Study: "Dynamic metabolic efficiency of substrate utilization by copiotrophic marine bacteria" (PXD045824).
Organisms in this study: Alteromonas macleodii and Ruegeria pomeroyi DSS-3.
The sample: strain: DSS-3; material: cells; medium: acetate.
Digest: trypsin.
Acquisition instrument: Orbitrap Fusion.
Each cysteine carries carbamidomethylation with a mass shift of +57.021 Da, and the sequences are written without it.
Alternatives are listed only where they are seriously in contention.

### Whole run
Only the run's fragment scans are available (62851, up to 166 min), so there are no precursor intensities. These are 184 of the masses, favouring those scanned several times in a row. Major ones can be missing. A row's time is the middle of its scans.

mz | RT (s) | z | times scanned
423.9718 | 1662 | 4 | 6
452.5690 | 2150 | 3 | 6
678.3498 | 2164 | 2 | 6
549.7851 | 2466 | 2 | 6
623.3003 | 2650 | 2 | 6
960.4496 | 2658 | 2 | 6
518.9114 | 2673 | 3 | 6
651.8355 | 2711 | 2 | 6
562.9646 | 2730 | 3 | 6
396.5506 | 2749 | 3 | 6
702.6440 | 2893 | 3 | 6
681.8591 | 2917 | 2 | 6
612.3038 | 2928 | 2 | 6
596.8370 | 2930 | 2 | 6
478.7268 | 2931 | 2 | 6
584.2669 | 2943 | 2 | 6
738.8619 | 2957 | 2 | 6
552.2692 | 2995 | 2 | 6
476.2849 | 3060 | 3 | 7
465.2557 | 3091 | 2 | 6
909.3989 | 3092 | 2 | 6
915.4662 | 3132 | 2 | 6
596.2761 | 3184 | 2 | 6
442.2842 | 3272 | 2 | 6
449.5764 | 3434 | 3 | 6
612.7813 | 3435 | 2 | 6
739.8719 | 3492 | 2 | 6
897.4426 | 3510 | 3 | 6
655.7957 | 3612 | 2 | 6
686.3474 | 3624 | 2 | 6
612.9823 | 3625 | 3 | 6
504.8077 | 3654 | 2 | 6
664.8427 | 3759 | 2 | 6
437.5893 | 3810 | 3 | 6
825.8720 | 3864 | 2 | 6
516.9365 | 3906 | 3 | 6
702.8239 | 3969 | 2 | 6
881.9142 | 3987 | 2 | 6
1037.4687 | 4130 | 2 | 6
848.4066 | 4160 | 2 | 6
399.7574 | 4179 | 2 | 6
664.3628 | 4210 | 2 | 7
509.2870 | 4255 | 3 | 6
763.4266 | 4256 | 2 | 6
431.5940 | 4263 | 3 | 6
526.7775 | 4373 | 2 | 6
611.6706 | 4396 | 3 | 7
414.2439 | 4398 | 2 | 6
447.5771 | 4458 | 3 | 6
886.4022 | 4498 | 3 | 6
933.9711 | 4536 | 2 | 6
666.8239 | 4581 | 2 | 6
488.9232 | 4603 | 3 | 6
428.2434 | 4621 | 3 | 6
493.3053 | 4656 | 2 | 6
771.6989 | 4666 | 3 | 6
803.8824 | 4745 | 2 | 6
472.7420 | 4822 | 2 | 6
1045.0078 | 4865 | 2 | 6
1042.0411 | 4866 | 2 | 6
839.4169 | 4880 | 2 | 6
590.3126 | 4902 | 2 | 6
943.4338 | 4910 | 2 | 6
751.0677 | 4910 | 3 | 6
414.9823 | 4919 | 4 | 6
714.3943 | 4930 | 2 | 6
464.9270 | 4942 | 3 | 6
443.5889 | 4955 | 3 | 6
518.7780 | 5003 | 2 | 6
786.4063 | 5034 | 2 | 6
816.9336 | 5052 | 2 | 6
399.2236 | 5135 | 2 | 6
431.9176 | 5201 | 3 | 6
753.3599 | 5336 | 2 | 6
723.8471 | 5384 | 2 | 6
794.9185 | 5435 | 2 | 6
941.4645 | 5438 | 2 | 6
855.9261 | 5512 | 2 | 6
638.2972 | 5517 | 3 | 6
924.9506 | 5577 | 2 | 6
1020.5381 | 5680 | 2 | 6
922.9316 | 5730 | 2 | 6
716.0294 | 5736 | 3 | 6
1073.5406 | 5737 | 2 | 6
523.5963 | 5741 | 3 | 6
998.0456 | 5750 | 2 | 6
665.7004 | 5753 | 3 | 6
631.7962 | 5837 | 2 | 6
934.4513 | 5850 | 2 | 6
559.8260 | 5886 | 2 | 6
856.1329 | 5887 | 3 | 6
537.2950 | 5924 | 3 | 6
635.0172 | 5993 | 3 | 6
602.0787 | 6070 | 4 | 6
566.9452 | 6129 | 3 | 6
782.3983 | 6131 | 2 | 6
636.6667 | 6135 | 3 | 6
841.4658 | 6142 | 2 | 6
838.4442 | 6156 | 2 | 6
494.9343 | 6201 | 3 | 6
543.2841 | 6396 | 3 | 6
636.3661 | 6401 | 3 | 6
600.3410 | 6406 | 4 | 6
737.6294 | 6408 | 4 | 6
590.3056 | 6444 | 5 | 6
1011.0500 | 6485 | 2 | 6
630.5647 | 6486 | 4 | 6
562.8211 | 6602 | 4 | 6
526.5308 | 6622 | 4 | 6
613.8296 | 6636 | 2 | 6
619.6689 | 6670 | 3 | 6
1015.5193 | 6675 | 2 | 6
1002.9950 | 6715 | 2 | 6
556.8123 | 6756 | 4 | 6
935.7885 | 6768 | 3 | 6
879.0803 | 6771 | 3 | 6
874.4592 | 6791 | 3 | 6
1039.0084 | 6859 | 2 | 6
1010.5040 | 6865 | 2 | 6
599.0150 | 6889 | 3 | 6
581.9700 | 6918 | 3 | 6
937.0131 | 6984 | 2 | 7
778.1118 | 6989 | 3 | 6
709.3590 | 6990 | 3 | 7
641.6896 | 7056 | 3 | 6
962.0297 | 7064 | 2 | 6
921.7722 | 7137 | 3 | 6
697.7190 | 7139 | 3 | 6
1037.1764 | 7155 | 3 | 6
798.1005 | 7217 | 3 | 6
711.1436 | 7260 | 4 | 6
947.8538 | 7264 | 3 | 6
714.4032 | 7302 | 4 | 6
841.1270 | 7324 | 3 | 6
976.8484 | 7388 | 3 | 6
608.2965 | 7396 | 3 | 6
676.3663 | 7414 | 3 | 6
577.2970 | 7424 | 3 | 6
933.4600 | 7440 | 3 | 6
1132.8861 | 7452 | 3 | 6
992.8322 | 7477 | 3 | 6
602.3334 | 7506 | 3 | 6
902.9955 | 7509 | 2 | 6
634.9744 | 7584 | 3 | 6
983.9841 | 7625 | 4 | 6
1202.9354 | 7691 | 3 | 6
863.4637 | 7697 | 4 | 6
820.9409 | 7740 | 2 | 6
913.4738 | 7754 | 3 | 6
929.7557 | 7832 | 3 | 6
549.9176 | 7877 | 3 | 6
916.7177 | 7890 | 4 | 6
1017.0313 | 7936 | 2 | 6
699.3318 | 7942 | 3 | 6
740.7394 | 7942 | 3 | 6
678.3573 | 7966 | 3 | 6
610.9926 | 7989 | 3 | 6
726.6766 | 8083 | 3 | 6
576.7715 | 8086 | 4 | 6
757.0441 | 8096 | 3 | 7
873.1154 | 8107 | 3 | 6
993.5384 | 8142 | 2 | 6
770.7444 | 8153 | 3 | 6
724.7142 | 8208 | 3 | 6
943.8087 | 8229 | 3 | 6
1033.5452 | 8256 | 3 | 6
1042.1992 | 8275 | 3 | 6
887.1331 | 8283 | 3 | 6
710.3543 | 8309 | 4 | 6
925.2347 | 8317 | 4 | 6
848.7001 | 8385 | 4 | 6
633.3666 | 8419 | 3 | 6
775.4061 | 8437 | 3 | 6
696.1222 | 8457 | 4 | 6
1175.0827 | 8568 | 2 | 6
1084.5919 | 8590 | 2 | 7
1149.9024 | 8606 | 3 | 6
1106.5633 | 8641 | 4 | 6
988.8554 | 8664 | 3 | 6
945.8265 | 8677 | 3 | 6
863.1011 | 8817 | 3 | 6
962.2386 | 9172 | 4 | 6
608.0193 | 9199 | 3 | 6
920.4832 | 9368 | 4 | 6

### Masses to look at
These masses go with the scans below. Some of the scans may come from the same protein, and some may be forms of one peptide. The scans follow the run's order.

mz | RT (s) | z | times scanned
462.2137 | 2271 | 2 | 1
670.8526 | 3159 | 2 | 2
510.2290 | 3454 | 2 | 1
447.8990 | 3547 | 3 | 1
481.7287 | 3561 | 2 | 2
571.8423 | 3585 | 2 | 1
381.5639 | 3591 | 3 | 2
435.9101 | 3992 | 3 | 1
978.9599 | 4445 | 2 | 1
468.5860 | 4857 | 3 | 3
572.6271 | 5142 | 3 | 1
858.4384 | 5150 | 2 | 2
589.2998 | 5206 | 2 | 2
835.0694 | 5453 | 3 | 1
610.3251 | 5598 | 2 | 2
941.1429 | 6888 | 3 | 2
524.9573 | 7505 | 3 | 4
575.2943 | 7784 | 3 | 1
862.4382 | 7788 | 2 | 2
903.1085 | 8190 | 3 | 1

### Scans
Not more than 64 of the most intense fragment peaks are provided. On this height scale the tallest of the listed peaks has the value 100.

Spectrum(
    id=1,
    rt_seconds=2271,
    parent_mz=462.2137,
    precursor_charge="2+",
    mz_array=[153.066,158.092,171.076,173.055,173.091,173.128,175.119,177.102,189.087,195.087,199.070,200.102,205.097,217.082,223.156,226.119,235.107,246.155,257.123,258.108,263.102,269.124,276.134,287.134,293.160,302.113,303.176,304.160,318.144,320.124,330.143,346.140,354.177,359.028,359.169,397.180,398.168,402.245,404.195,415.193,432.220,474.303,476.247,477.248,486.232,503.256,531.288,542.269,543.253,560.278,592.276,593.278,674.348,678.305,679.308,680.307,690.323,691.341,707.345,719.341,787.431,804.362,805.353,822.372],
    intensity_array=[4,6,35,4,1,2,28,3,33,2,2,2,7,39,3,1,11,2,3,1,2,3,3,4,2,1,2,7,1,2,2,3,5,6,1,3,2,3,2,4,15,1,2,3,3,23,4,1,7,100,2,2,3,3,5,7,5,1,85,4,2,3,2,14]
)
Peak assignments: [(158.092, "y1-NH3"), (175.119, "y1"), (177.102, "internal FG-CO"), (189.087, "a2"), (199.070, "b2-H2O"), (200.102, "internal AQ"), (205.097, "internal FG"), (217.082, "b2"), (235.107, "internal DF-CO"), (257.123, "internal GAQ"), (258.108, "internal QE"), (263.102, "internal DF"), (276.134, "internal FGA"), (287.134, "y2-NH3"), (304.160, "y2"), (320.124, "internal DFG"), (346.140, "b3-H2O"), (354.177, "y6²⁺"), (404.195, "internal FGAQ"), (415.193, "y3-NH3"), (432.220, "y3"), (486.232, "y4-NH3"), (503.256, "y4"), (542.269, "y5-H2O"), (543.253, "y5-NH3"), (560.278, "y5"), (690.323, "y6-NH3"), (707.345, "y6"), (804.362, "y7-H2O"), (805.353, "y7-NH3"), (822.372, "y7")]
Likeliest peptide: TDFGAQER (99%)
From: Glutamate synthase [NADPH] large chain (gltB, A0A850LJ66)

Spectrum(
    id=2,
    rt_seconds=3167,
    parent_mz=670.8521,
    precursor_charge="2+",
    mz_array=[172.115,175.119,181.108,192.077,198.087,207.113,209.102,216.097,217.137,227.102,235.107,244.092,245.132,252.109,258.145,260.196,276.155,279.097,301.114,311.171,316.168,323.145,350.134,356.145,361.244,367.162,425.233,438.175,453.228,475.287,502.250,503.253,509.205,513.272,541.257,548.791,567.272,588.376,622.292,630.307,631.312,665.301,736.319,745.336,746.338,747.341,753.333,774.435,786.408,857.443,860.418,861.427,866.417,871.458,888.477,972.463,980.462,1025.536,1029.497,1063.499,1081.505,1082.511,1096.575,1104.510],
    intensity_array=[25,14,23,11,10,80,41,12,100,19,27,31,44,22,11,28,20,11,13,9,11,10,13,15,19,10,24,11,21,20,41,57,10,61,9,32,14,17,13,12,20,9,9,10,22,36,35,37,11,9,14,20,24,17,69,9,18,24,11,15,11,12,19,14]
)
Peak assignments: [(181.108, "internal AH-CO"), (198.087, "internal NT-H2O"), (209.102, "internal AH"), (216.097, "internal NT"), (217.137, "a2"), (245.132, "b2"), (252.109, "internal HN"), (260.196, "y2"), (301.114, "internal NGE"), (316.168, "b3"), (323.145, "internal AHN"), (361.244, "y3"), (425.233, "a4"), (438.175, "internal HNGE"), (453.228, "b4"), (475.287, "y4"), (513.272, "y9²⁺"), (541.257, "b10²⁺"), (548.791, "y10²⁺"), (567.272, "b5"), (588.376, "y5"), (753.333, "b7"), (774.435, "y7"), (866.417, "b8"), (871.458, "y8-NH3"), (888.477, "y8"), (980.462, "b9"), (1025.536, "y9"), (1063.499, "b10-H2O"), (1081.505, "b10"), (1082.511, "b10 13C"), (1096.575, "y10")]
Likeliest peptide: MLAHNGEINTLK (99%)
From: Glutamate synthase [NADPH] large chain (gltB, A0A850LJ66)

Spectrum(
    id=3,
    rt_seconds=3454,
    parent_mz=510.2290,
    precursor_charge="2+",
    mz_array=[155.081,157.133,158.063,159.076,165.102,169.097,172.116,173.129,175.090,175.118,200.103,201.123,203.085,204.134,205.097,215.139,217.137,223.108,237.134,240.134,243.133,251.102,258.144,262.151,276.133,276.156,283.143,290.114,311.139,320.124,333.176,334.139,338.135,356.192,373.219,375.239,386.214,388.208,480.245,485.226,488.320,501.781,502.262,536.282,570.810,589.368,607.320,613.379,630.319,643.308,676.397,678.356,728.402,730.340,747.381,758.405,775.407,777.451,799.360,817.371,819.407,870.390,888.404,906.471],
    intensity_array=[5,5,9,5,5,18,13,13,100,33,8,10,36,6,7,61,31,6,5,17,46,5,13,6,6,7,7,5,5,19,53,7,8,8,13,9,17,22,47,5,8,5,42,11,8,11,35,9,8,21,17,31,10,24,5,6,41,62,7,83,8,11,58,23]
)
Peak assignments: [(175.090, "a2"), (203.085, "b2"), (258.144, "y2-H2O"), (276.156, "y2"), (290.114, "b3"), (320.124, "internal SSY-H2O"), (333.176, "y3"), (334.139, "internal FGE"), (338.135, "internal SSY"), (480.245, "y4"), (643.308, "y5"), (730.340, "y6"), (799.360, "y7-H2O"), (817.371, "y7"), (870.390, "y8-H2O"), (888.404, "y8")]
Likeliest peptide: MASSYFGEK (99%)
From: Glutamate synthase [NADPH] large chain (gltB, A0A850LJ66)
Probably mixed in: IETSTIISR [z=2] - y1 175.118, b2 243.133, y2 262.151, y4 488.320, y5 589.368, y6 676.397, y7 777.451

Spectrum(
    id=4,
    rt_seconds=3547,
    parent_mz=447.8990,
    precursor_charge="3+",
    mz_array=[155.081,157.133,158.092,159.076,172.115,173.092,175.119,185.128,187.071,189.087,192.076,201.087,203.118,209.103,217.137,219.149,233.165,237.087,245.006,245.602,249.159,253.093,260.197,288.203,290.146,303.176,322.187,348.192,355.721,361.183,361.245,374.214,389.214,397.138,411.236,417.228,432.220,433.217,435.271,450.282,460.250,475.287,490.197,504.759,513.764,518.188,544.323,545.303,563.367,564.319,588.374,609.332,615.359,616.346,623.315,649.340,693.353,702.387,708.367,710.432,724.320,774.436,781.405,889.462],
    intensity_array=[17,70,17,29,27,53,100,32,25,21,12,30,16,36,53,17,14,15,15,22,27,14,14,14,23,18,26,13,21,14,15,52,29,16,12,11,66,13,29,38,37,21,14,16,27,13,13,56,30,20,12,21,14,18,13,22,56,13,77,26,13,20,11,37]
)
Against scan 2, this peptide measures about 0.99 Da heavier. Recurring here: scan 2's y2, y3, y4, y5 and y7. Shifted by that mass, divided by the ion's charge: scan 2's y8 to 889.462, y9²⁺ to 513.764.
Peak assignments: [(217.137, "a2"), (260.197, "y2"), (361.245, "y3"), (475.287, "y4"), (504.759, "y9-H2O²⁺"), (513.764, "y9²⁺"), (588.374, "y5"), (774.436, "y7"), (889.462, "y8")]
Likeliest peptide: MLAHN(deam)GEINTLK (90%)
From: Glutamate synthase [NADPH] large chain (gltB, A0A850LJ66)

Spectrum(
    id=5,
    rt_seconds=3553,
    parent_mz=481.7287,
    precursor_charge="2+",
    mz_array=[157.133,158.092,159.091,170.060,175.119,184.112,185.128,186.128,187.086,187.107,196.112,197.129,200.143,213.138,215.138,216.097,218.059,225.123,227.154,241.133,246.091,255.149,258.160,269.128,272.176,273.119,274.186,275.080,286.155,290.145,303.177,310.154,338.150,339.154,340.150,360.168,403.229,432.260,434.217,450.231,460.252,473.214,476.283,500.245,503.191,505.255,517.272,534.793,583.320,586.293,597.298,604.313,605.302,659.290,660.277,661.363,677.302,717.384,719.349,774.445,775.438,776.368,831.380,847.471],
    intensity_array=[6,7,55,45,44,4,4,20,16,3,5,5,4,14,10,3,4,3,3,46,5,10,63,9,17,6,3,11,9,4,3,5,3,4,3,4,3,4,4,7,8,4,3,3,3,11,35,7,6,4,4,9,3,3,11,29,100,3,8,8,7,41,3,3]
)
Peak assignments: [(158.092, "y1-NH3"), (159.091, "imm(W)"), (175.119, "y1"), (218.059, "internal CG"), (258.160, "a2"), (273.119, "y2-NH3"), (275.080, "internal CGG"), (286.155, "b2"), (290.145, "y2"), (339.154, "y6²⁺"), (403.229, "y3"), (460.252, "y4"), (473.214, "p-NH3²⁺"), (500.245, "y5-NH3"), (517.272, "y5"), (659.290, "y6-H2O"), (660.277, "y6-NH3"), (677.302, "y6"), (776.368, "y7")]
Likeliest peptide: WVCGGLDR (99%)
From: Glutamate synthase [NADPH] large chain (gltB, A0A850LJ66)

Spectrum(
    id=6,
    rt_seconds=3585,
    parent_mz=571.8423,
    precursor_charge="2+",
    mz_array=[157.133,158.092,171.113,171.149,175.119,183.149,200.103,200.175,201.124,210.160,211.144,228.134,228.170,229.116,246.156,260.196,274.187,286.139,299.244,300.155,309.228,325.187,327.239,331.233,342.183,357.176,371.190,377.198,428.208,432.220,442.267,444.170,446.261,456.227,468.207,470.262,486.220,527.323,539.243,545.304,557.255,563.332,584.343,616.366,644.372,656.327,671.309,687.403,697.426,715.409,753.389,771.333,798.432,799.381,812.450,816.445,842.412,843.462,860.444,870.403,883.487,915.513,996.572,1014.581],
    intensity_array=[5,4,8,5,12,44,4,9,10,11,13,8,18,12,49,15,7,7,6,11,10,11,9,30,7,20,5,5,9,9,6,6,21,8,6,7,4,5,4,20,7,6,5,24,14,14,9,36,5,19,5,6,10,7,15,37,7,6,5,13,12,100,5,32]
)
Peak assignments: [(171.113, "internal GI"), (200.175, "a2"), (201.124, "internal VE-CO"), (210.160, "b2-H2O"), (211.144, "b2-NH3"), (228.170, "b2"), (229.116, "internal VE"), (260.196, "y2"), (286.139, "internal GID"), (299.244, "a3"), (300.155, "internal VEA"), (309.228, "b3-H2O"), (327.239, "b3"), (331.233, "y3"), (357.176, "internal VEAG"), (371.190, "internal EAGI"), (446.261, "y4"), (527.323, "b5"), (563.332, "p-NH3²⁺"), (584.343, "b6"), (616.366, "y6"), (687.403, "y7"), (697.426, "b7"), (798.432, "y8-H2O"), (812.450, "b8"), (816.445, "y8"), (883.487, "b9"), (915.513, "y9"), (996.572, "b10"), (1014.581, "y10")]
Likeliest peptide: KVVEAGIDALK (99%)
From: Glutamate synthase [NADPH] large chain (gltB, A0A850LJ66)
Probably mixed in: VQGRDDQAQAVLADAR [z=3] - y1 175.119, b2 228.134, y2 246.156, y4 432.220, y5 545.304, y6 644.372, b6 671.309, y7 715.409, y8 843.462, b8 870.403

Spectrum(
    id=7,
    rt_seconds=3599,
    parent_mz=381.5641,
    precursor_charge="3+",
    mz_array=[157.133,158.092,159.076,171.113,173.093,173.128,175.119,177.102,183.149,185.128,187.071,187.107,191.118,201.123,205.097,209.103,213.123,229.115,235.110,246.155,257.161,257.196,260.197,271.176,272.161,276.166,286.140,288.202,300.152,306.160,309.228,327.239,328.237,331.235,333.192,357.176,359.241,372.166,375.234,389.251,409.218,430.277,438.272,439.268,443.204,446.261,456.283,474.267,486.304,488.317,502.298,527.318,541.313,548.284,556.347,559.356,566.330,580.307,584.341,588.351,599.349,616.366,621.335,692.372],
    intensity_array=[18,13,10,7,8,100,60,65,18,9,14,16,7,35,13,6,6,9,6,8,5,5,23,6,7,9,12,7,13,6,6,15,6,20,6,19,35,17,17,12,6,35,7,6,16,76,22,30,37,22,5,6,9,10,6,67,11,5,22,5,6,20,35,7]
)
The same neutral mass as scan 6, at another charge and at about the same time. Shared peaks include scan 6's b3, b5, b6, y2, y3, y4 and y6.
Peak assignments: [(260.197, "y2"), (286.140, "internal GID"), (309.228, "b3-H2O"), (327.239, "b3"), (331.235, "y3"), (357.176, "internal VEAG"), (438.272, "b4-H2O"), (446.261, "y4"), (456.283, "b4"), (527.318, "b5"), (556.347, "a6"), (566.330, "b6-H2O"), (584.341, "b6"), (616.366, "y6")]
Likeliest peptide: KVVEAGIDALK (99%)
From: Glutamate synthase [NADPH] large chain (gltB, A0A850LJ66)
Probably mixed in: AYHALPPLTR [z=3] - y1 175.119, b2 235.110, y2 276.166, b3 372.166, y3 389.251, b4 443.204, y4 486.304

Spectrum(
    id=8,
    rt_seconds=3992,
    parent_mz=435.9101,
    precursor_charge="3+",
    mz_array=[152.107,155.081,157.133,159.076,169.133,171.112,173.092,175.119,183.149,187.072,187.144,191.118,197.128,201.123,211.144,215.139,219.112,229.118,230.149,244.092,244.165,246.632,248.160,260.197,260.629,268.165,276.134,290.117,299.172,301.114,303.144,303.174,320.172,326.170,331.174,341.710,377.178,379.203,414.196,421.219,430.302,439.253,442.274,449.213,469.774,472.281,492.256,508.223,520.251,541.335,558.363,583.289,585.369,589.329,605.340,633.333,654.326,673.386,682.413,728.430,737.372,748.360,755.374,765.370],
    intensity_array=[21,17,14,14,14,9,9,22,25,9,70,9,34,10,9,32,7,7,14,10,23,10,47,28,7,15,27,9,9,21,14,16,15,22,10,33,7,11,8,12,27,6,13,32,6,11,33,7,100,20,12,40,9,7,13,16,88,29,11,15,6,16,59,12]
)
Peak assignments: [(187.144, "y3²⁺"), (260.197, "y2"), (260.629, "b4²⁺"), (299.172, "internal QGL"), (301.114, "internal DQG"), (303.144, "b2-NH3"), (320.172, "b2"), (414.196, "internal IDQG"), (421.219, "a3"), (430.302, "y4"), (449.213, "b3"), (492.256, "a4"), (520.251, "b4"), (541.335, "y5-NH3"), (558.363, "y5"), (605.340, "a5"), (633.333, "b5"), (673.386, "y6"), (748.360, "b6")]
Likeliest peptide: YREAIDQGLLK (99%)
From: Glutamate synthase [NADPH] large chain (gltB, A0A850LJ66)
Probably mixed in: LTAFGMTK [z=2] - b2 215.139, y2 248.160, y3 379.203, y5 583.289, y6 654.326, y7 755.374

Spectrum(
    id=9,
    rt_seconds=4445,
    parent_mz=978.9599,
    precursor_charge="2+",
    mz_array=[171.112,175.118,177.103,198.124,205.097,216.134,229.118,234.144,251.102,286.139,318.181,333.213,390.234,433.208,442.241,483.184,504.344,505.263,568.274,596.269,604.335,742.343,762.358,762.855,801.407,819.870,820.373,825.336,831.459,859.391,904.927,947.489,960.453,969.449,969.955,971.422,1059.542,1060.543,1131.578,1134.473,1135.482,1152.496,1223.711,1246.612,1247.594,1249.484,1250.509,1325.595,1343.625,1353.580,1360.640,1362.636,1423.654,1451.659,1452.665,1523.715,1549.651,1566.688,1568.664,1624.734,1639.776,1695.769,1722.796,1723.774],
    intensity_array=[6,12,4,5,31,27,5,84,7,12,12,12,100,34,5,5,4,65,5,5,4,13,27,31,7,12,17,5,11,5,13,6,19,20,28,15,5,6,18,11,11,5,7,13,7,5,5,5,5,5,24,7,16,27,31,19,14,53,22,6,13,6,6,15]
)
Peak assignments: nothing assigned
Likeliest peptide: not identified
Seems to contain ions of: FGLDYNDANDRAVNGVSK [z=2] - b2 205.097, y2 234.144, b3 318.181, y3 333.213, y4 390.234, b4 433.208, b5 596.269, b7 825.336, b13 1451.659

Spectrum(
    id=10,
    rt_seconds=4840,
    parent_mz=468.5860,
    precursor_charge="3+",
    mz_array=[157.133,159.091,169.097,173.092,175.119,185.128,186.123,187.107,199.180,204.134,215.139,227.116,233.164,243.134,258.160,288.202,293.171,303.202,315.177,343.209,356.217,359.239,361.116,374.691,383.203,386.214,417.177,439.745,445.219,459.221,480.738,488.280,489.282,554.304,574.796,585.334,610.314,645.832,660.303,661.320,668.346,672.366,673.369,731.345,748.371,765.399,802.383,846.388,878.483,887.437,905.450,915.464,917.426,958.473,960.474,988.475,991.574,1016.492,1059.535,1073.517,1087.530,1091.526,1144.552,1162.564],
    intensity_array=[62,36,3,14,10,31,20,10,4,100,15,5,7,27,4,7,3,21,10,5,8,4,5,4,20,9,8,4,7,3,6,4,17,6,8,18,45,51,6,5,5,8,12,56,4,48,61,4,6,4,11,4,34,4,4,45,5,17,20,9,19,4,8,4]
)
Peak assignments: [(157.133, "a2"), (159.091, "imm(W)"), (185.128, "b2"), (186.123, "y2-H2O"), (187.107, "y2-NH3"), (204.134, "y2"), (303.202, "y3"), (315.177, "internal ASR"), (386.214, "internal AASR"), (417.177, "internal PFGD"), (489.282, "y4"), (574.796, "y10²⁺"), (610.314, "y11²⁺"), (645.832, "y12²⁺"), (887.437, "y8-H2O"), (905.450, "y8"), (915.464, "b9")]
Likeliest peptide: LAASRPFGDWVGK (99%)
From: Glutamate synthase [NADPH] large chain (gltB, A0A850LJ66)
Probably mixed in: TALELLPNHEIR [z=3] - b2 173.092, y1 175.119, y2 288.202, y4 554.304, y5 668.346, y6 765.399, y7 878.483

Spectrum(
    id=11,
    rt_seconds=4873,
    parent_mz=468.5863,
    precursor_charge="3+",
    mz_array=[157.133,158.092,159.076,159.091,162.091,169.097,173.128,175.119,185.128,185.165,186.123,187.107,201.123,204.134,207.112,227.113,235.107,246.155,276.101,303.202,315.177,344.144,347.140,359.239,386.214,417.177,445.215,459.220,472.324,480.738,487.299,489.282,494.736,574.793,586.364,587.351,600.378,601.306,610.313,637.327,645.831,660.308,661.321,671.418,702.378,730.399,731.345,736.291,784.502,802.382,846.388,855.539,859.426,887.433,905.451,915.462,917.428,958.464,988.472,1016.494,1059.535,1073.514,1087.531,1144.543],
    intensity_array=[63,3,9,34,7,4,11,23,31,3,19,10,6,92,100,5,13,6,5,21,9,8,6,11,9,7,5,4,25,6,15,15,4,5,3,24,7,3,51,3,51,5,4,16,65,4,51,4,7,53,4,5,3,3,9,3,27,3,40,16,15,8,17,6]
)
Same precursor as scan 10. The peaks in common include that scan's b9, y2, y3, y4, y8, y10²⁺, y11²⁺ and y12²⁺.
Peak assignments: [(157.133, "a2"), (159.091, "imm(W)"), (185.128, "b2"), (186.123, "y2-H2O"), (187.107, "y2-NH3"), (204.134, "y2"), (303.202, "y3"), (315.177, "internal ASR"), (386.214, "internal AASR"), (417.177, "internal PFGD"), (489.282, "y4"), (574.793, "y10²⁺"), (601.306, "y11-H2O²⁺"), (610.313, "y11²⁺"), (645.831, "y12²⁺"), (702.378, "p²⁺"), (887.433, "y8-H2O"), (905.451, "y8"), (915.462, "b9")]
Likeliest peptide: LAASRPFGDWVGK (99%)
From: Glutamate synthase [NADPH] large chain (gltB, A0A850LJ66)
Probably mixed in: SALSGMAIALPSKR [z=3] - b2 159.076, y1 175.119, y4 487.299, y5 600.378, y6 671.418, y7 784.502, y8 855.539

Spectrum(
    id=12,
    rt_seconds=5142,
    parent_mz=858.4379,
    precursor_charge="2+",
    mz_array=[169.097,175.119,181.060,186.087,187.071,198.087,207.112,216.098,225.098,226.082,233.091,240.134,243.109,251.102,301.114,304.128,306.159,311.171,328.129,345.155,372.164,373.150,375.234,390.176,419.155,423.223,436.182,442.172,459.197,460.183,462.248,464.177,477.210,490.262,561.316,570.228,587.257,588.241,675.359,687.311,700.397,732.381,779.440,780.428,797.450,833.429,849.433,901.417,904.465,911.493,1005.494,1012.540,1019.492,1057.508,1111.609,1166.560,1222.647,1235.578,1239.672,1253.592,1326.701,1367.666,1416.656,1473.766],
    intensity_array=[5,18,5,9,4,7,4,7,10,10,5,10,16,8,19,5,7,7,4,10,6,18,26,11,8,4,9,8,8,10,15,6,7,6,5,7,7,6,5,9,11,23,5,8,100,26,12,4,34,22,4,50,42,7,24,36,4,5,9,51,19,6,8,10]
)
Peak assignments: [(175.119, "y1"), (198.087, "internal SQ-H2O"), (216.098, "internal SQ"), (225.098, "b2-H2O"), (226.082, "b2-NH3"), (243.109, "b2"), (372.164, "b3-H2O"), (373.150, "b3-NH3"), (375.234, "y3"), (390.176, "b3"), (423.223, "internal PPID"), (459.197, "b4-H2O"), (460.183, "b4-NH3"), (477.210, "b4"), (490.262, "y4"), (587.257, "b5-H2O"), (588.241, "b5-NH3"), (687.311, "b6-NH3"), (700.397, "y6"), (779.440, "y7-H2O"), (780.428, "y7-NH3"), (797.450, "y7"), (849.433, "p-H2O²⁺"), (901.417, "b8-H2O"), (911.493, "y8"), (1012.540, "y9"), (1111.609, "y10"), (1222.647, "y11-NH3"), (1239.672, "y11"), (1326.701, "y12"), (1473.766, "y13")]
Likeliest peptide: QNFSQVTNPPIDSLR (99%)
From: Glutamate synthase [NADPH] large chain (gltB, A0A850LJ66)
Probably mixed in: GGADYSFDATGNVGVMR [z=2] - b3 186.087, b4 301.114, y2 306.159, y4 462.248, b5 464.177, y5 561.316, y6 675.359, y7 732.381, y8 833.429, y9 904.465, y10 1019.492, y11 1166.560, y12 1253.592, y13 1416.656

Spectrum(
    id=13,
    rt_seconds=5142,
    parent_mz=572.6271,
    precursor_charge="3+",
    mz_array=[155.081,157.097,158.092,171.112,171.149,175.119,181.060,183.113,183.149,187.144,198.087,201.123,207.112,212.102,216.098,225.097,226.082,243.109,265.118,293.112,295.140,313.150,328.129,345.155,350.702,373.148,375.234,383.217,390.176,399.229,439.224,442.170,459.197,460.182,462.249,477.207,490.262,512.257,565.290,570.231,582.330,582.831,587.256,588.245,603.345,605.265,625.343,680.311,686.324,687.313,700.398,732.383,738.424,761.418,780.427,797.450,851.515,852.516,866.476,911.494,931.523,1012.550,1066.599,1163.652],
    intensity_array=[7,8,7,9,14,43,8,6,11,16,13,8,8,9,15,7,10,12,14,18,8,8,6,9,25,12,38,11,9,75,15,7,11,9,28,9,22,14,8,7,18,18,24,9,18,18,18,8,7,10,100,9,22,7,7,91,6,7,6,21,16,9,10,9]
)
Same neutral mass as scan 12, at another charge and at about the same time. Shared peaks include that scan's b4, y1, y3, y4, y6, y7, y8 and y9.
Peak assignments: [(158.092, "y1-NH3"), (175.119, "y1"), (183.113, "internal VT-H2O"), (198.087, "internal SQ-H2O"), (201.123, "internal VT"), (212.102, "internal NP"), (216.098, "internal SQ"), (225.097, "b2-H2O"), (226.082, "b2-NH3"), (243.109, "b2"), (295.140, "internal TNP-H2O"), (313.150, "internal TNP"), (350.702, "y6²⁺"), (373.148, "b3-NH3"), (375.234, "y3"), (390.176, "b3"), (399.229, "y7²⁺"), (459.197, "b4-H2O"), (460.182, "b4-NH3"), (477.207, "b4"), (490.262, "y4"), (587.256, "b5-H2O"), (588.245, "b5-NH3"), (603.345, "y5"), (605.265, "b5"), (686.324, "b6-H2O"), (687.313, "b6-NH3"), (700.398, "y6"), (780.427, "y7-NH3"), (797.450, "y7"), (911.494, "y8"), (1012.550, "y9")]
Likeliest peptide: QNFSQVTNPPIDSLR (99%)
From: Glutamate synthase [NADPH] large chain (gltB, A0A850LJ66)
Probably mixed in: GVYETPGGTILLEAHR [z=3] - b2 157.097, y3 383.217, y4 512.257, y5 625.343, y6 738.424, y10 1066.599, y11 1163.652

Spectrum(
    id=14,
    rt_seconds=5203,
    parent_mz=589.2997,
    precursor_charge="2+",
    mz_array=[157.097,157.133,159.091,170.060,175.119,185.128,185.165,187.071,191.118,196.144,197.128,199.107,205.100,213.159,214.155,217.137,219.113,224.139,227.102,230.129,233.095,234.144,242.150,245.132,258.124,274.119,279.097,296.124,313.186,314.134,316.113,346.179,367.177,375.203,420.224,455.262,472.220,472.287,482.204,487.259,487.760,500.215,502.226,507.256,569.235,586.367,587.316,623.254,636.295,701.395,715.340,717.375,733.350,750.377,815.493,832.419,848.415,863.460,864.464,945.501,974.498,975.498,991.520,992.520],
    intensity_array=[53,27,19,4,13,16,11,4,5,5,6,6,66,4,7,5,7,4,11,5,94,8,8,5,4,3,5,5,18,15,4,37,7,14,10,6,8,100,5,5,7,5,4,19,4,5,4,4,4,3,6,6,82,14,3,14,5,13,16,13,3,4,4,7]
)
Peak assignments: [(159.091, "imm(W)"), (185.165, "internal LV-CO"), (197.128, "internal VP"), (199.107, "internal PE-CO"), (205.100, "a2"), (213.159, "internal LV"), (217.137, "internal ML-CO"), (227.102, "internal PE"), (233.095, "b2"), (234.144, "y2"), (245.132, "internal ML"), (274.119, "internal SW"), (296.124, "internal PES-H2O"), (314.134, "internal PES"), (346.179, "b3"), (367.177, "y6²⁺"), (420.224, "y3"), (500.215, "internal PESW"), (507.256, "y4"), (636.295, "y5"), (715.340, "y6-H2O"), (733.350, "y6"), (832.419, "y7"), (945.501, "y8")]
Likeliest peptide: TMLVPESWSK (99%)
From: Glutamate synthase [NADPH] large chain (gltB, A0A850LJ66)
Probably mixed in: ALQLYDPSLR [z=2] - y1 175.119, b2 185.128, b3 313.186, y4 472.287, y5 587.316, y6 750.377, y7 863.460, y8 991.520

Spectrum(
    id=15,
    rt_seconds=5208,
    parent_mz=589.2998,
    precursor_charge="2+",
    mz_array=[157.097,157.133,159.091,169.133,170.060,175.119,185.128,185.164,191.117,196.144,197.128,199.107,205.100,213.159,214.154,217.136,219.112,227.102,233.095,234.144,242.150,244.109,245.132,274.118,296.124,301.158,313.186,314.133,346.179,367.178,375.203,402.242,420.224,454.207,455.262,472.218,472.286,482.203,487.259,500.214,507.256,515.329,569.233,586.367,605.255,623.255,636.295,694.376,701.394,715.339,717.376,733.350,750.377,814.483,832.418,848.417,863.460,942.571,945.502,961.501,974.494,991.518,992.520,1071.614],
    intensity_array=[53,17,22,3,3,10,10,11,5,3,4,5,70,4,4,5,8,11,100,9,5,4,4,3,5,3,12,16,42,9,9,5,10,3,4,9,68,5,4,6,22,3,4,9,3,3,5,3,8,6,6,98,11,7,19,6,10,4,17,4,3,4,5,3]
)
The same precursor as scan 14 and at about the same time. Recurring here: that scan's y2, y3, y4, y5, y6, y6²⁺, y7 and y8.
Peak assignments: [(159.091, "imm(W)"), (169.133, "internal VP-CO"), (185.164, "internal LV-CO"), (197.128, "internal VP"), (199.107, "internal PE-CO"), (205.100, "a2"), (213.159, "internal LV"), (217.136, "internal ML-CO"), (227.102, "internal PE"), (233.095, "b2"), (234.144, "y2"), (245.132, "internal ML"), (274.118, "internal SW"), (296.124, "internal PES-H2O"), (314.133, "internal PES"), (346.179, "b3"), (367.178, "y6²⁺"), (420.224, "y3"), (500.214, "internal PESW"), (507.256, "y4"), (636.295, "y5"), (715.339, "y6-H2O"), (733.350, "y6"), (832.418, "y7"), (945.502, "y8")]
Likeliest peptide: TMLVPESWSK (99%)
From: Glutamate synthase [NADPH] large chain (gltB, A0A850LJ66)
Probably mixed in: ALQLYDPSLR [z=2] - y1 175.119, b2 185.128, b3 313.186, y4 472.286, y6 750.377, y7 863.460, y8 991.518

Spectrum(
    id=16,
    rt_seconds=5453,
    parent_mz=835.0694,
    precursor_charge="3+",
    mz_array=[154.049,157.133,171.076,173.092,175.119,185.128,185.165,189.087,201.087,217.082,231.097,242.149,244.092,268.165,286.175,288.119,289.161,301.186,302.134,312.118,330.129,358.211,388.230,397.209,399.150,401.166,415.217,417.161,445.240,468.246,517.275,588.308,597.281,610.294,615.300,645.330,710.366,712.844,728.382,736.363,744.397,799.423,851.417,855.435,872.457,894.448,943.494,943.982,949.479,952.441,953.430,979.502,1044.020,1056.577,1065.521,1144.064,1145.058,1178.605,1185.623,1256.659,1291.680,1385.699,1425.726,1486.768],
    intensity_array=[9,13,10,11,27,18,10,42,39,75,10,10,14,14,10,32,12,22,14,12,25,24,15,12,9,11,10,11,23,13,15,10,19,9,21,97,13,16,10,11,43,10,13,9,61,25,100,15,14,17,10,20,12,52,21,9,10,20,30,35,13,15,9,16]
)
Peak assignments: [(189.087, "a2"), (217.082, "b2"), (288.119, "b3"), (301.186, "y3"), (312.118, "internal EAE-H2O"), (330.129, "internal EAE"), (358.211, "y4"), (399.150, "b4-H2O"), (401.166, "internal AEEA"), (417.161, "b4"), (445.240, "y5"), (736.363, "y7"), (894.448, "y18²⁺"), (943.982, "y19²⁺"), (952.441, "y9"), (979.502, "y20²⁺"), (1044.020, "y21²⁺"), (1065.521, "y10"), (1144.064, "y23²⁺"), (1178.605, "y11"), (1291.680, "y12")]
Likeliest peptide: SEAEEAVSSGAGHLLLTDQYSGPGK (99%)
From: Glutamate synthase [NADPH] large chain (gltB, A0A850LJ66)
Probably mixed in: ALTEAELAQVGAEVNR [z=2] - y1 175.119, b2 185.128, b3 286.175, y2 289.161, y3 388.230, b4 415.217, y4 517.275, y5 588.308, b6 615.300, y6 645.330, b7 728.382, y7 744.397, b8 799.423, y8 872.457, y9 943.494, y10 1056.577, y11 1185.623, y12 1256.659, y13 1385.699

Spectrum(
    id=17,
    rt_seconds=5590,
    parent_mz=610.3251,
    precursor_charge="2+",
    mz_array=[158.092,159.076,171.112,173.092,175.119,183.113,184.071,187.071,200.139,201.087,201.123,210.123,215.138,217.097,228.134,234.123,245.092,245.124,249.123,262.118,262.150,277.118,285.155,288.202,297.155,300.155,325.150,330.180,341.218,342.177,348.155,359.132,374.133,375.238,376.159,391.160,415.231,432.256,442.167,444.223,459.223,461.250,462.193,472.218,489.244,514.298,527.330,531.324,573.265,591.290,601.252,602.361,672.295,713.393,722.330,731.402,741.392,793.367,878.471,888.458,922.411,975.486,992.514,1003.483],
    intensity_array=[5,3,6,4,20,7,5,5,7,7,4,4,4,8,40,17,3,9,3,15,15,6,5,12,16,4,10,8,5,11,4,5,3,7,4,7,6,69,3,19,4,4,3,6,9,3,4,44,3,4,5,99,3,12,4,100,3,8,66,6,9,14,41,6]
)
Peak assignments: [(158.092, "y1-NH3"), (171.112, "internal GL"), (173.092, "internal EA-CO"), (175.119, "y1"), (183.113, "internal LS-H2O"), (200.139, "a3"), (201.087, "internal EA"), (201.123, "internal LS"), (210.123, "b3-H2O"), (228.134, "b3"), (234.123, "internal NF-CO"), (245.124, "y2-NH3"), (249.123, "internal FE-CO"), (262.118, "internal NF"), (262.150, "y2"), (277.118, "internal FE"), (285.155, "internal GLN"), (300.155, "internal EAV"), (325.150, "b4-NH3"), (341.218, "internal AVGL"), (342.177, "b4"), (348.155, "internal FEA"), (375.238, "y3"), (391.160, "internal NFE"), (415.231, "y4-NH3"), (432.256, "y4"), (461.250, "a5"), (472.218, "b5-NH3"), (489.244, "b5"), (514.298, "y5-NH3"), (531.324, "y5"), (602.361, "y6"), (672.295, "b7-NH3"), (713.393, "y7-H2O"), (731.402, "y7"), (878.471, "y8"), (975.486, "y9-NH3"), (992.514, "y9")]
Likeliest peptide: GGLNFEAVGLSR (99%)
From: Glutamate synthase [NADPH] large chain (gltB, A0A850LJ66)

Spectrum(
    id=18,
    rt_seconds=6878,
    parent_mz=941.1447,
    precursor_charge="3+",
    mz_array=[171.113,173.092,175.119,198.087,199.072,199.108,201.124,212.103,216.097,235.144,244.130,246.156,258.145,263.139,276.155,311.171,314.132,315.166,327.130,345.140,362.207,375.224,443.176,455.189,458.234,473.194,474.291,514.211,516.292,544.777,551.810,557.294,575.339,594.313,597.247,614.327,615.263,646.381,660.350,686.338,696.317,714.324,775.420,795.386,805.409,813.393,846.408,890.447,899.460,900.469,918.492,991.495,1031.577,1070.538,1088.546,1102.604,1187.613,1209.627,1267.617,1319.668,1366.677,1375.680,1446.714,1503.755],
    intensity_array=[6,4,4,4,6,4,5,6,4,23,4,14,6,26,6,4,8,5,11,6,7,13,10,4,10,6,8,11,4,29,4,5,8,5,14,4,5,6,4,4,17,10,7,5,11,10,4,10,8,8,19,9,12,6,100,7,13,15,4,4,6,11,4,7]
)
Peak assignments: [(171.113, "internal GL"), (173.092, "internal AT"), (198.087, "internal AGS-H2O"), (199.108, "internal PT"), (201.124, "internal VT"), (216.097, "internal AGS"), (235.144, "a2"), (258.145, "y2-H2O"), (263.139, "b2"), (276.155, "y2"), (314.132, "internal PTD"), (345.140, "internal AGSE"), (362.207, "b3"), (375.224, "y3"), (443.176, "internal PTDE"), (474.291, "y4"), (514.211, "internal PTDEA"), (544.777, "y10²⁺"), (575.339, "y5"), (594.313, "y11²⁺"), (615.263, "internal PTDEAT"), (646.381, "y6"), (775.420, "y7"), (805.409, "b8"), (890.447, "y8"), (918.492, "b9"), (991.495, "y9"), (1031.577, "b10"), (1070.538, "y10-H2O"), (1088.546, "y10"), (1102.604, "b11"), (1187.613, "y11"), (1375.680, "y13"), (1446.714, "y14"), (1503.755, "b16")]
Likeliest peptide: YVVTGDGLLIAGSEAGMVPTDEATVVEK (99%)
From: Glutamate synthase [NADPH] large chain (gltB, A0A850LJ66)

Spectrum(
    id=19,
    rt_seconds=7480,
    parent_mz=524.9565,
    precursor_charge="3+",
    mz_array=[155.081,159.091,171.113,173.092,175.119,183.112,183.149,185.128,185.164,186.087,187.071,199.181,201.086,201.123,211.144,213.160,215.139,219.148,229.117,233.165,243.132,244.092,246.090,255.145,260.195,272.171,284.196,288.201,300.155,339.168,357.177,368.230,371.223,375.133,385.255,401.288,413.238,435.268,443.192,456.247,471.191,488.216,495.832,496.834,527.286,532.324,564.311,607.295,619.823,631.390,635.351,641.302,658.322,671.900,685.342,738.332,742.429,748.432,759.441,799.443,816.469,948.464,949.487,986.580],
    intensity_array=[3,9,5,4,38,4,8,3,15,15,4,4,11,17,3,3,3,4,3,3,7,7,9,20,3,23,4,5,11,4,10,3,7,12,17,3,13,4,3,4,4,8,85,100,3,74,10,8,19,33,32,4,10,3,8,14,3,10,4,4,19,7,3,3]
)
Peak assignments: [(175.119, "y1"), (246.090, "b2"), (255.145, "y2-NH3"), (272.171, "y2"), (284.196, "internal LVA"), (339.168, "internal NEL-H2O"), (357.177, "internal NEL"), (368.230, "y3-NH3"), (375.133, "b3"), (385.255, "y3"), (456.247, "internal NELV"), (471.191, "b4-NH3"), (488.216, "b4"), (532.324, "y4"), (631.390, "y5"), (641.302, "b6-NH3"), (658.322, "b6"), (742.429, "y6-NH3"), (799.443, "y7-NH3"), (816.469, "y7"), (986.580, "y9")]
Likeliest peptide: MNELVAVGQVFLPR (99%)
From: Glutamate synthase [NADPH] large chain (gltB, A0A850LJ66)
Probably mixed in: ADLLAFLER [z=2] - b2 187.071, b3 300.155, b4 413.238, y4 564.311, y5 635.351, y6 748.432

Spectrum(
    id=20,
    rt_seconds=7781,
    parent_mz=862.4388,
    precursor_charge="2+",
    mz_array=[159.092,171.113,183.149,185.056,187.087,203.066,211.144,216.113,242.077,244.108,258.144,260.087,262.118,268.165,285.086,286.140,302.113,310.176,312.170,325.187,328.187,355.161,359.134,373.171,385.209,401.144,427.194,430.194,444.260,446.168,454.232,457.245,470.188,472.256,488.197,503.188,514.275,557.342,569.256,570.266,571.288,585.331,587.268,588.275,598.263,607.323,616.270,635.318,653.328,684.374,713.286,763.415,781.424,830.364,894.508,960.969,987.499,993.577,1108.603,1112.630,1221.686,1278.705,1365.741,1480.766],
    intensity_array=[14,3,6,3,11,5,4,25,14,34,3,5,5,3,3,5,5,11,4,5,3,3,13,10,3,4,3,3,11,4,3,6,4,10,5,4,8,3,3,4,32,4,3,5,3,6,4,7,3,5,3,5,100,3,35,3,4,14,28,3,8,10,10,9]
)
Peak assignments: [(159.092, "imm(W)"), (171.113, "internal GL"), (183.149, "internal LP-CO"), (185.056, "internal DS-H2O"), (203.066, "internal DS"), (211.144, "internal LP"), (216.113, "a2"), (242.077, "internal DSG-H2O"), (244.108, "b2"), (258.144, "internal SGL"), (260.087, "internal DSG"), (262.118, "internal GGF"), (268.165, "internal PIG"), (286.140, "internal GLD"), (302.113, "internal WD"), (310.176, "y2"), (325.187, "internal PIGG"), (328.187, "internal LDV"), (359.134, "b3"), (373.171, "internal DSGL"), (385.209, "internal GLDV"), (446.168, "b4"), (457.245, "y3"), (472.256, "internal PIGGF"), (503.188, "b5"), (571.288, "y5"), (588.275, "a6"), (598.263, "b6-H2O"), (616.270, "b6"), (635.318, "internal PIGGFY"), (684.374, "y6"), (713.286, "b7-H2O"), (781.424, "y7"), (830.364, "b8"), (894.508, "y8"), (993.577, "y9"), (1108.603, "y10"), (1221.686, "y11"), (1278.705, "y12"), (1365.741, "y13"), (1480.766, "y14")]
Likeliest peptide: GWDSGLDVLPIGGFYK (99%)
From: Glutamate synthase [NADPH] large chain (gltB, A0A850LJ66)

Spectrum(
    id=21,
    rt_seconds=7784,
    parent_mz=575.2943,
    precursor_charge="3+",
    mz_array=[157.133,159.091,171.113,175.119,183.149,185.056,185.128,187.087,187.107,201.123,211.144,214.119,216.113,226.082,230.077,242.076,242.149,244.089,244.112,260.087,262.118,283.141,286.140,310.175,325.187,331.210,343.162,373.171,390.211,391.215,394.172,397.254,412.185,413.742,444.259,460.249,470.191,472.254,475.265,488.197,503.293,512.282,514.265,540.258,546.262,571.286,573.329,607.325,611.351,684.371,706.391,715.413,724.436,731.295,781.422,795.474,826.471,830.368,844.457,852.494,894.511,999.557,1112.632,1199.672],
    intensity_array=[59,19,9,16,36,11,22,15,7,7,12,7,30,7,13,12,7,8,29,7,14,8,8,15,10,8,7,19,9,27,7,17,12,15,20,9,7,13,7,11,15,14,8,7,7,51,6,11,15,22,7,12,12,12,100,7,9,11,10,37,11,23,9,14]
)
Same neutral mass as scan 20, at another charge and at about the same time. Recurring here: scan 20's b8, y2, y5, y6, y7 and y8.
Peak assignments: [(159.091, "imm(W)"), (216.113, "a2"), (242.076, "internal DSG-H2O"), (260.087, "internal DSG"), (262.118, "internal GGF"), (286.140, "internal GLD"), (310.175, "y2"), (325.187, "internal PIGG"), (373.171, "internal DSGL"), (391.215, "y7²⁺"), (472.254, "internal PIGGF"), (514.265, "y4"), (571.286, "y5"), (611.351, "y11²⁺"), (684.371, "y6"), (731.295, "b7"), (781.422, "y7"), (830.368, "b8"), (894.511, "y8")]
Likeliest peptide: GWDSGLDVLPIGGFYK (99%)
From: Glutamate synthase [NADPH] large chain (gltB, A0A850LJ66)

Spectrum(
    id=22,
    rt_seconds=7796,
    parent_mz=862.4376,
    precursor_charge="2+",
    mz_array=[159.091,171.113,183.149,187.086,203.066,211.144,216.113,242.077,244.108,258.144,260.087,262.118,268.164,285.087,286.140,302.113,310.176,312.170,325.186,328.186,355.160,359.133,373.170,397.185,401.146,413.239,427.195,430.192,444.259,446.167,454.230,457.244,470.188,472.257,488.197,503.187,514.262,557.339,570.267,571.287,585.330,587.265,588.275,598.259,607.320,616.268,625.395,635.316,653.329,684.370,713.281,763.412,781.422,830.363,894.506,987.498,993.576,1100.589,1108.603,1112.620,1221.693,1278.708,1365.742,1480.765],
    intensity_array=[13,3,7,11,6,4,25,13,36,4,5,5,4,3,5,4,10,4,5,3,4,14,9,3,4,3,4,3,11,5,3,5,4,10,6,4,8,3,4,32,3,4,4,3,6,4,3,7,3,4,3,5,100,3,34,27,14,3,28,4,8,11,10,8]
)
The same neutral mass as scan 21, in a different charge state and at about the same time. Shared peaks include that scan's b8, y2, y4, y5, y6, y7 and y8.
Peak assignments: [(159.091, "imm(W)"), (171.113, "internal GL"), (183.149, "internal LP-CO"), (203.066, "internal DS"), (211.144, "internal LP"), (216.113, "a2"), (242.077, "internal DSG-H2O"), (244.108, "b2"), (258.144, "internal SGL"), (260.087, "internal DSG"), (262.118, "internal GGF"), (268.164, "internal PIG"), (286.140, "internal GLD"), (302.113, "internal WD"), (310.176, "y2"), (325.186, "internal PIGG"), (328.186, "internal LDV"), (359.133, "b3"), (373.170, "internal DSGL"), (446.167, "b4"), (457.244, "y3"), (472.257, "internal PIGGF"), (503.187, "b5"), (514.262, "y4"), (571.287, "y5"), (588.275, "a6"), (598.259, "b6-H2O"), (616.268, "b6"), (635.316, "internal PIGGFY"), (684.370, "y6"), (713.281, "b7-H2O"), (781.422, "y7"), (830.363, "b8"), (894.506, "y8"), (993.576, "y9"), (1108.603, "y10"), (1221.693, "y11"), (1278.708, "y12"), (1365.742, "y13"), (1480.765, "y14")]
Likeliest peptide: GWDSGLDVLPIGGFYK (99%)
From: Glutamate synthase [NADPH] large chain (gltB, A0A850LJ66)

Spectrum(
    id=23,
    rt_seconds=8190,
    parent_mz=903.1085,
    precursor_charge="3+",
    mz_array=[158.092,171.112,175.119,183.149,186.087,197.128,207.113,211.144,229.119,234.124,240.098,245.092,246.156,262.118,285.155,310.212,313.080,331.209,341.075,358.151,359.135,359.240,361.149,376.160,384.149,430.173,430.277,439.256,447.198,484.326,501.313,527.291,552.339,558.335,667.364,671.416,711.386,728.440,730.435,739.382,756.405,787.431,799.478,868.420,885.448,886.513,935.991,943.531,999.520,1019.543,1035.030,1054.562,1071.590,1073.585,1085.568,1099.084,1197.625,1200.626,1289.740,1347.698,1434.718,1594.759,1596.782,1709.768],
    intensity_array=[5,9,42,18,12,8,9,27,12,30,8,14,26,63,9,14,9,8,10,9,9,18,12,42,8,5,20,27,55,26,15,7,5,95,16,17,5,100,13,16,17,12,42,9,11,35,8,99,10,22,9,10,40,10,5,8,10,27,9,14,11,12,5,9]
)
Peak assignments: [(158.092, "y1-NH3"), (171.112, "internal GL"), (175.119, "y1"), (183.149, "internal PL-CO"), (186.087, "internal NA"), (211.144, "internal PL"), (229.119, "internal VE"), (234.124, "a2"), (245.092, "b2-NH3"), (246.156, "y2"), (262.118, "b2"), (310.212, "internal PLV"), (358.151, "b3-H2O"), (359.135, "b3-NH3"), (359.240, "y3"), (376.160, "b3"), (430.173, "b4-NH3"), (430.277, "y4"), (439.256, "internal PLVE"), (447.198, "b4"), (501.313, "y5"), (527.291, "y12-H2O²⁺"), (552.339, "internal PLVEI"), (558.335, "y6"), (667.364, "internal PLVEID"), (671.416, "y7"), (728.440, "y8"), (739.382, "b7-NH3"), (756.405, "b7"), (799.478, "y9"), (868.420, "b8-NH3"), (885.448, "b8"), (886.513, "y10"), (943.531, "y11"), (1054.562, "y12-NH3"), (1071.590, "y12"), (1200.626, "y13"), (1347.698, "y14"), (1594.759, "y16")]
Likeliest peptide: NFNAPLVEIDCSFEQGSAGLGAALAR (99%)
From: Glutamate synthase [NADPH] large chain (gltB, A0A850LJ66)

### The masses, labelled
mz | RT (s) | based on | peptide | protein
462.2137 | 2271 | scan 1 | TDFGAQER | gltB
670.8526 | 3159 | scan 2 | MLAHNGEINTLK | gltB
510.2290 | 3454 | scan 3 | MASSYFGEK | gltB
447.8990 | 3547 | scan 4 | MLAHN(deam)GEINTLK | gltB
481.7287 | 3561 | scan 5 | WVCGGLDR | gltB
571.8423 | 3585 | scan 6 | KVVEAGIDALK | gltB
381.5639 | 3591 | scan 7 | KVVEAGIDALK | gltB
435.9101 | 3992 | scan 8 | YREAIDQGLLK | gltB
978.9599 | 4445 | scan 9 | unassigned | -
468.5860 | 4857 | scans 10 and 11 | LAASRPFGDWVGK | gltB
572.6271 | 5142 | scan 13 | QNFSQVTNPPIDSLR | gltB
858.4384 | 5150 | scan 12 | QNFSQVTNPPIDSLR | gltB
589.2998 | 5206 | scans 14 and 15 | TMLVPESWSK | gltB
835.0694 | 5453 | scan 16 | SEAEEAVSSGAGHLLLTDQYSGPGK | gltB
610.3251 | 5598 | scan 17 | GGLNFEAVGLSR | gltB
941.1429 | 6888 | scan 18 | YVVTGDGLLIAGSEAGMVPTDEATVVEK | gltB
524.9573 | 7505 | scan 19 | MNELVAVGQVFLPR | gltB
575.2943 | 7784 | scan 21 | GWDSGLDVLPIGGFYK | gltB
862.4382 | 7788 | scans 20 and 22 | GWDSGLDVLPIGGFYK | gltB
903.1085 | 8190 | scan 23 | NFNAPLVEIDCSFEQGSAGLGAALAR | gltB

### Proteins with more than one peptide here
- Scans 1, 2, 3, 4, 5, 6, 7, 8, 10, 11, 12, 13, 14, 15, 16, 17, 18, 19, 20, 21, 22 and 23: 15 peptides of Glutamate synthase [NADPH] large chain (gltB, A0A850LJ66). These scans cover residues 49-59, 101-122, 261-272, 285-293, 330-339, 375-382, 390-417, 445-457, 533-547, 593-618, 621-645, 725-735, 750-761 and 794-809 of its 1510 residues.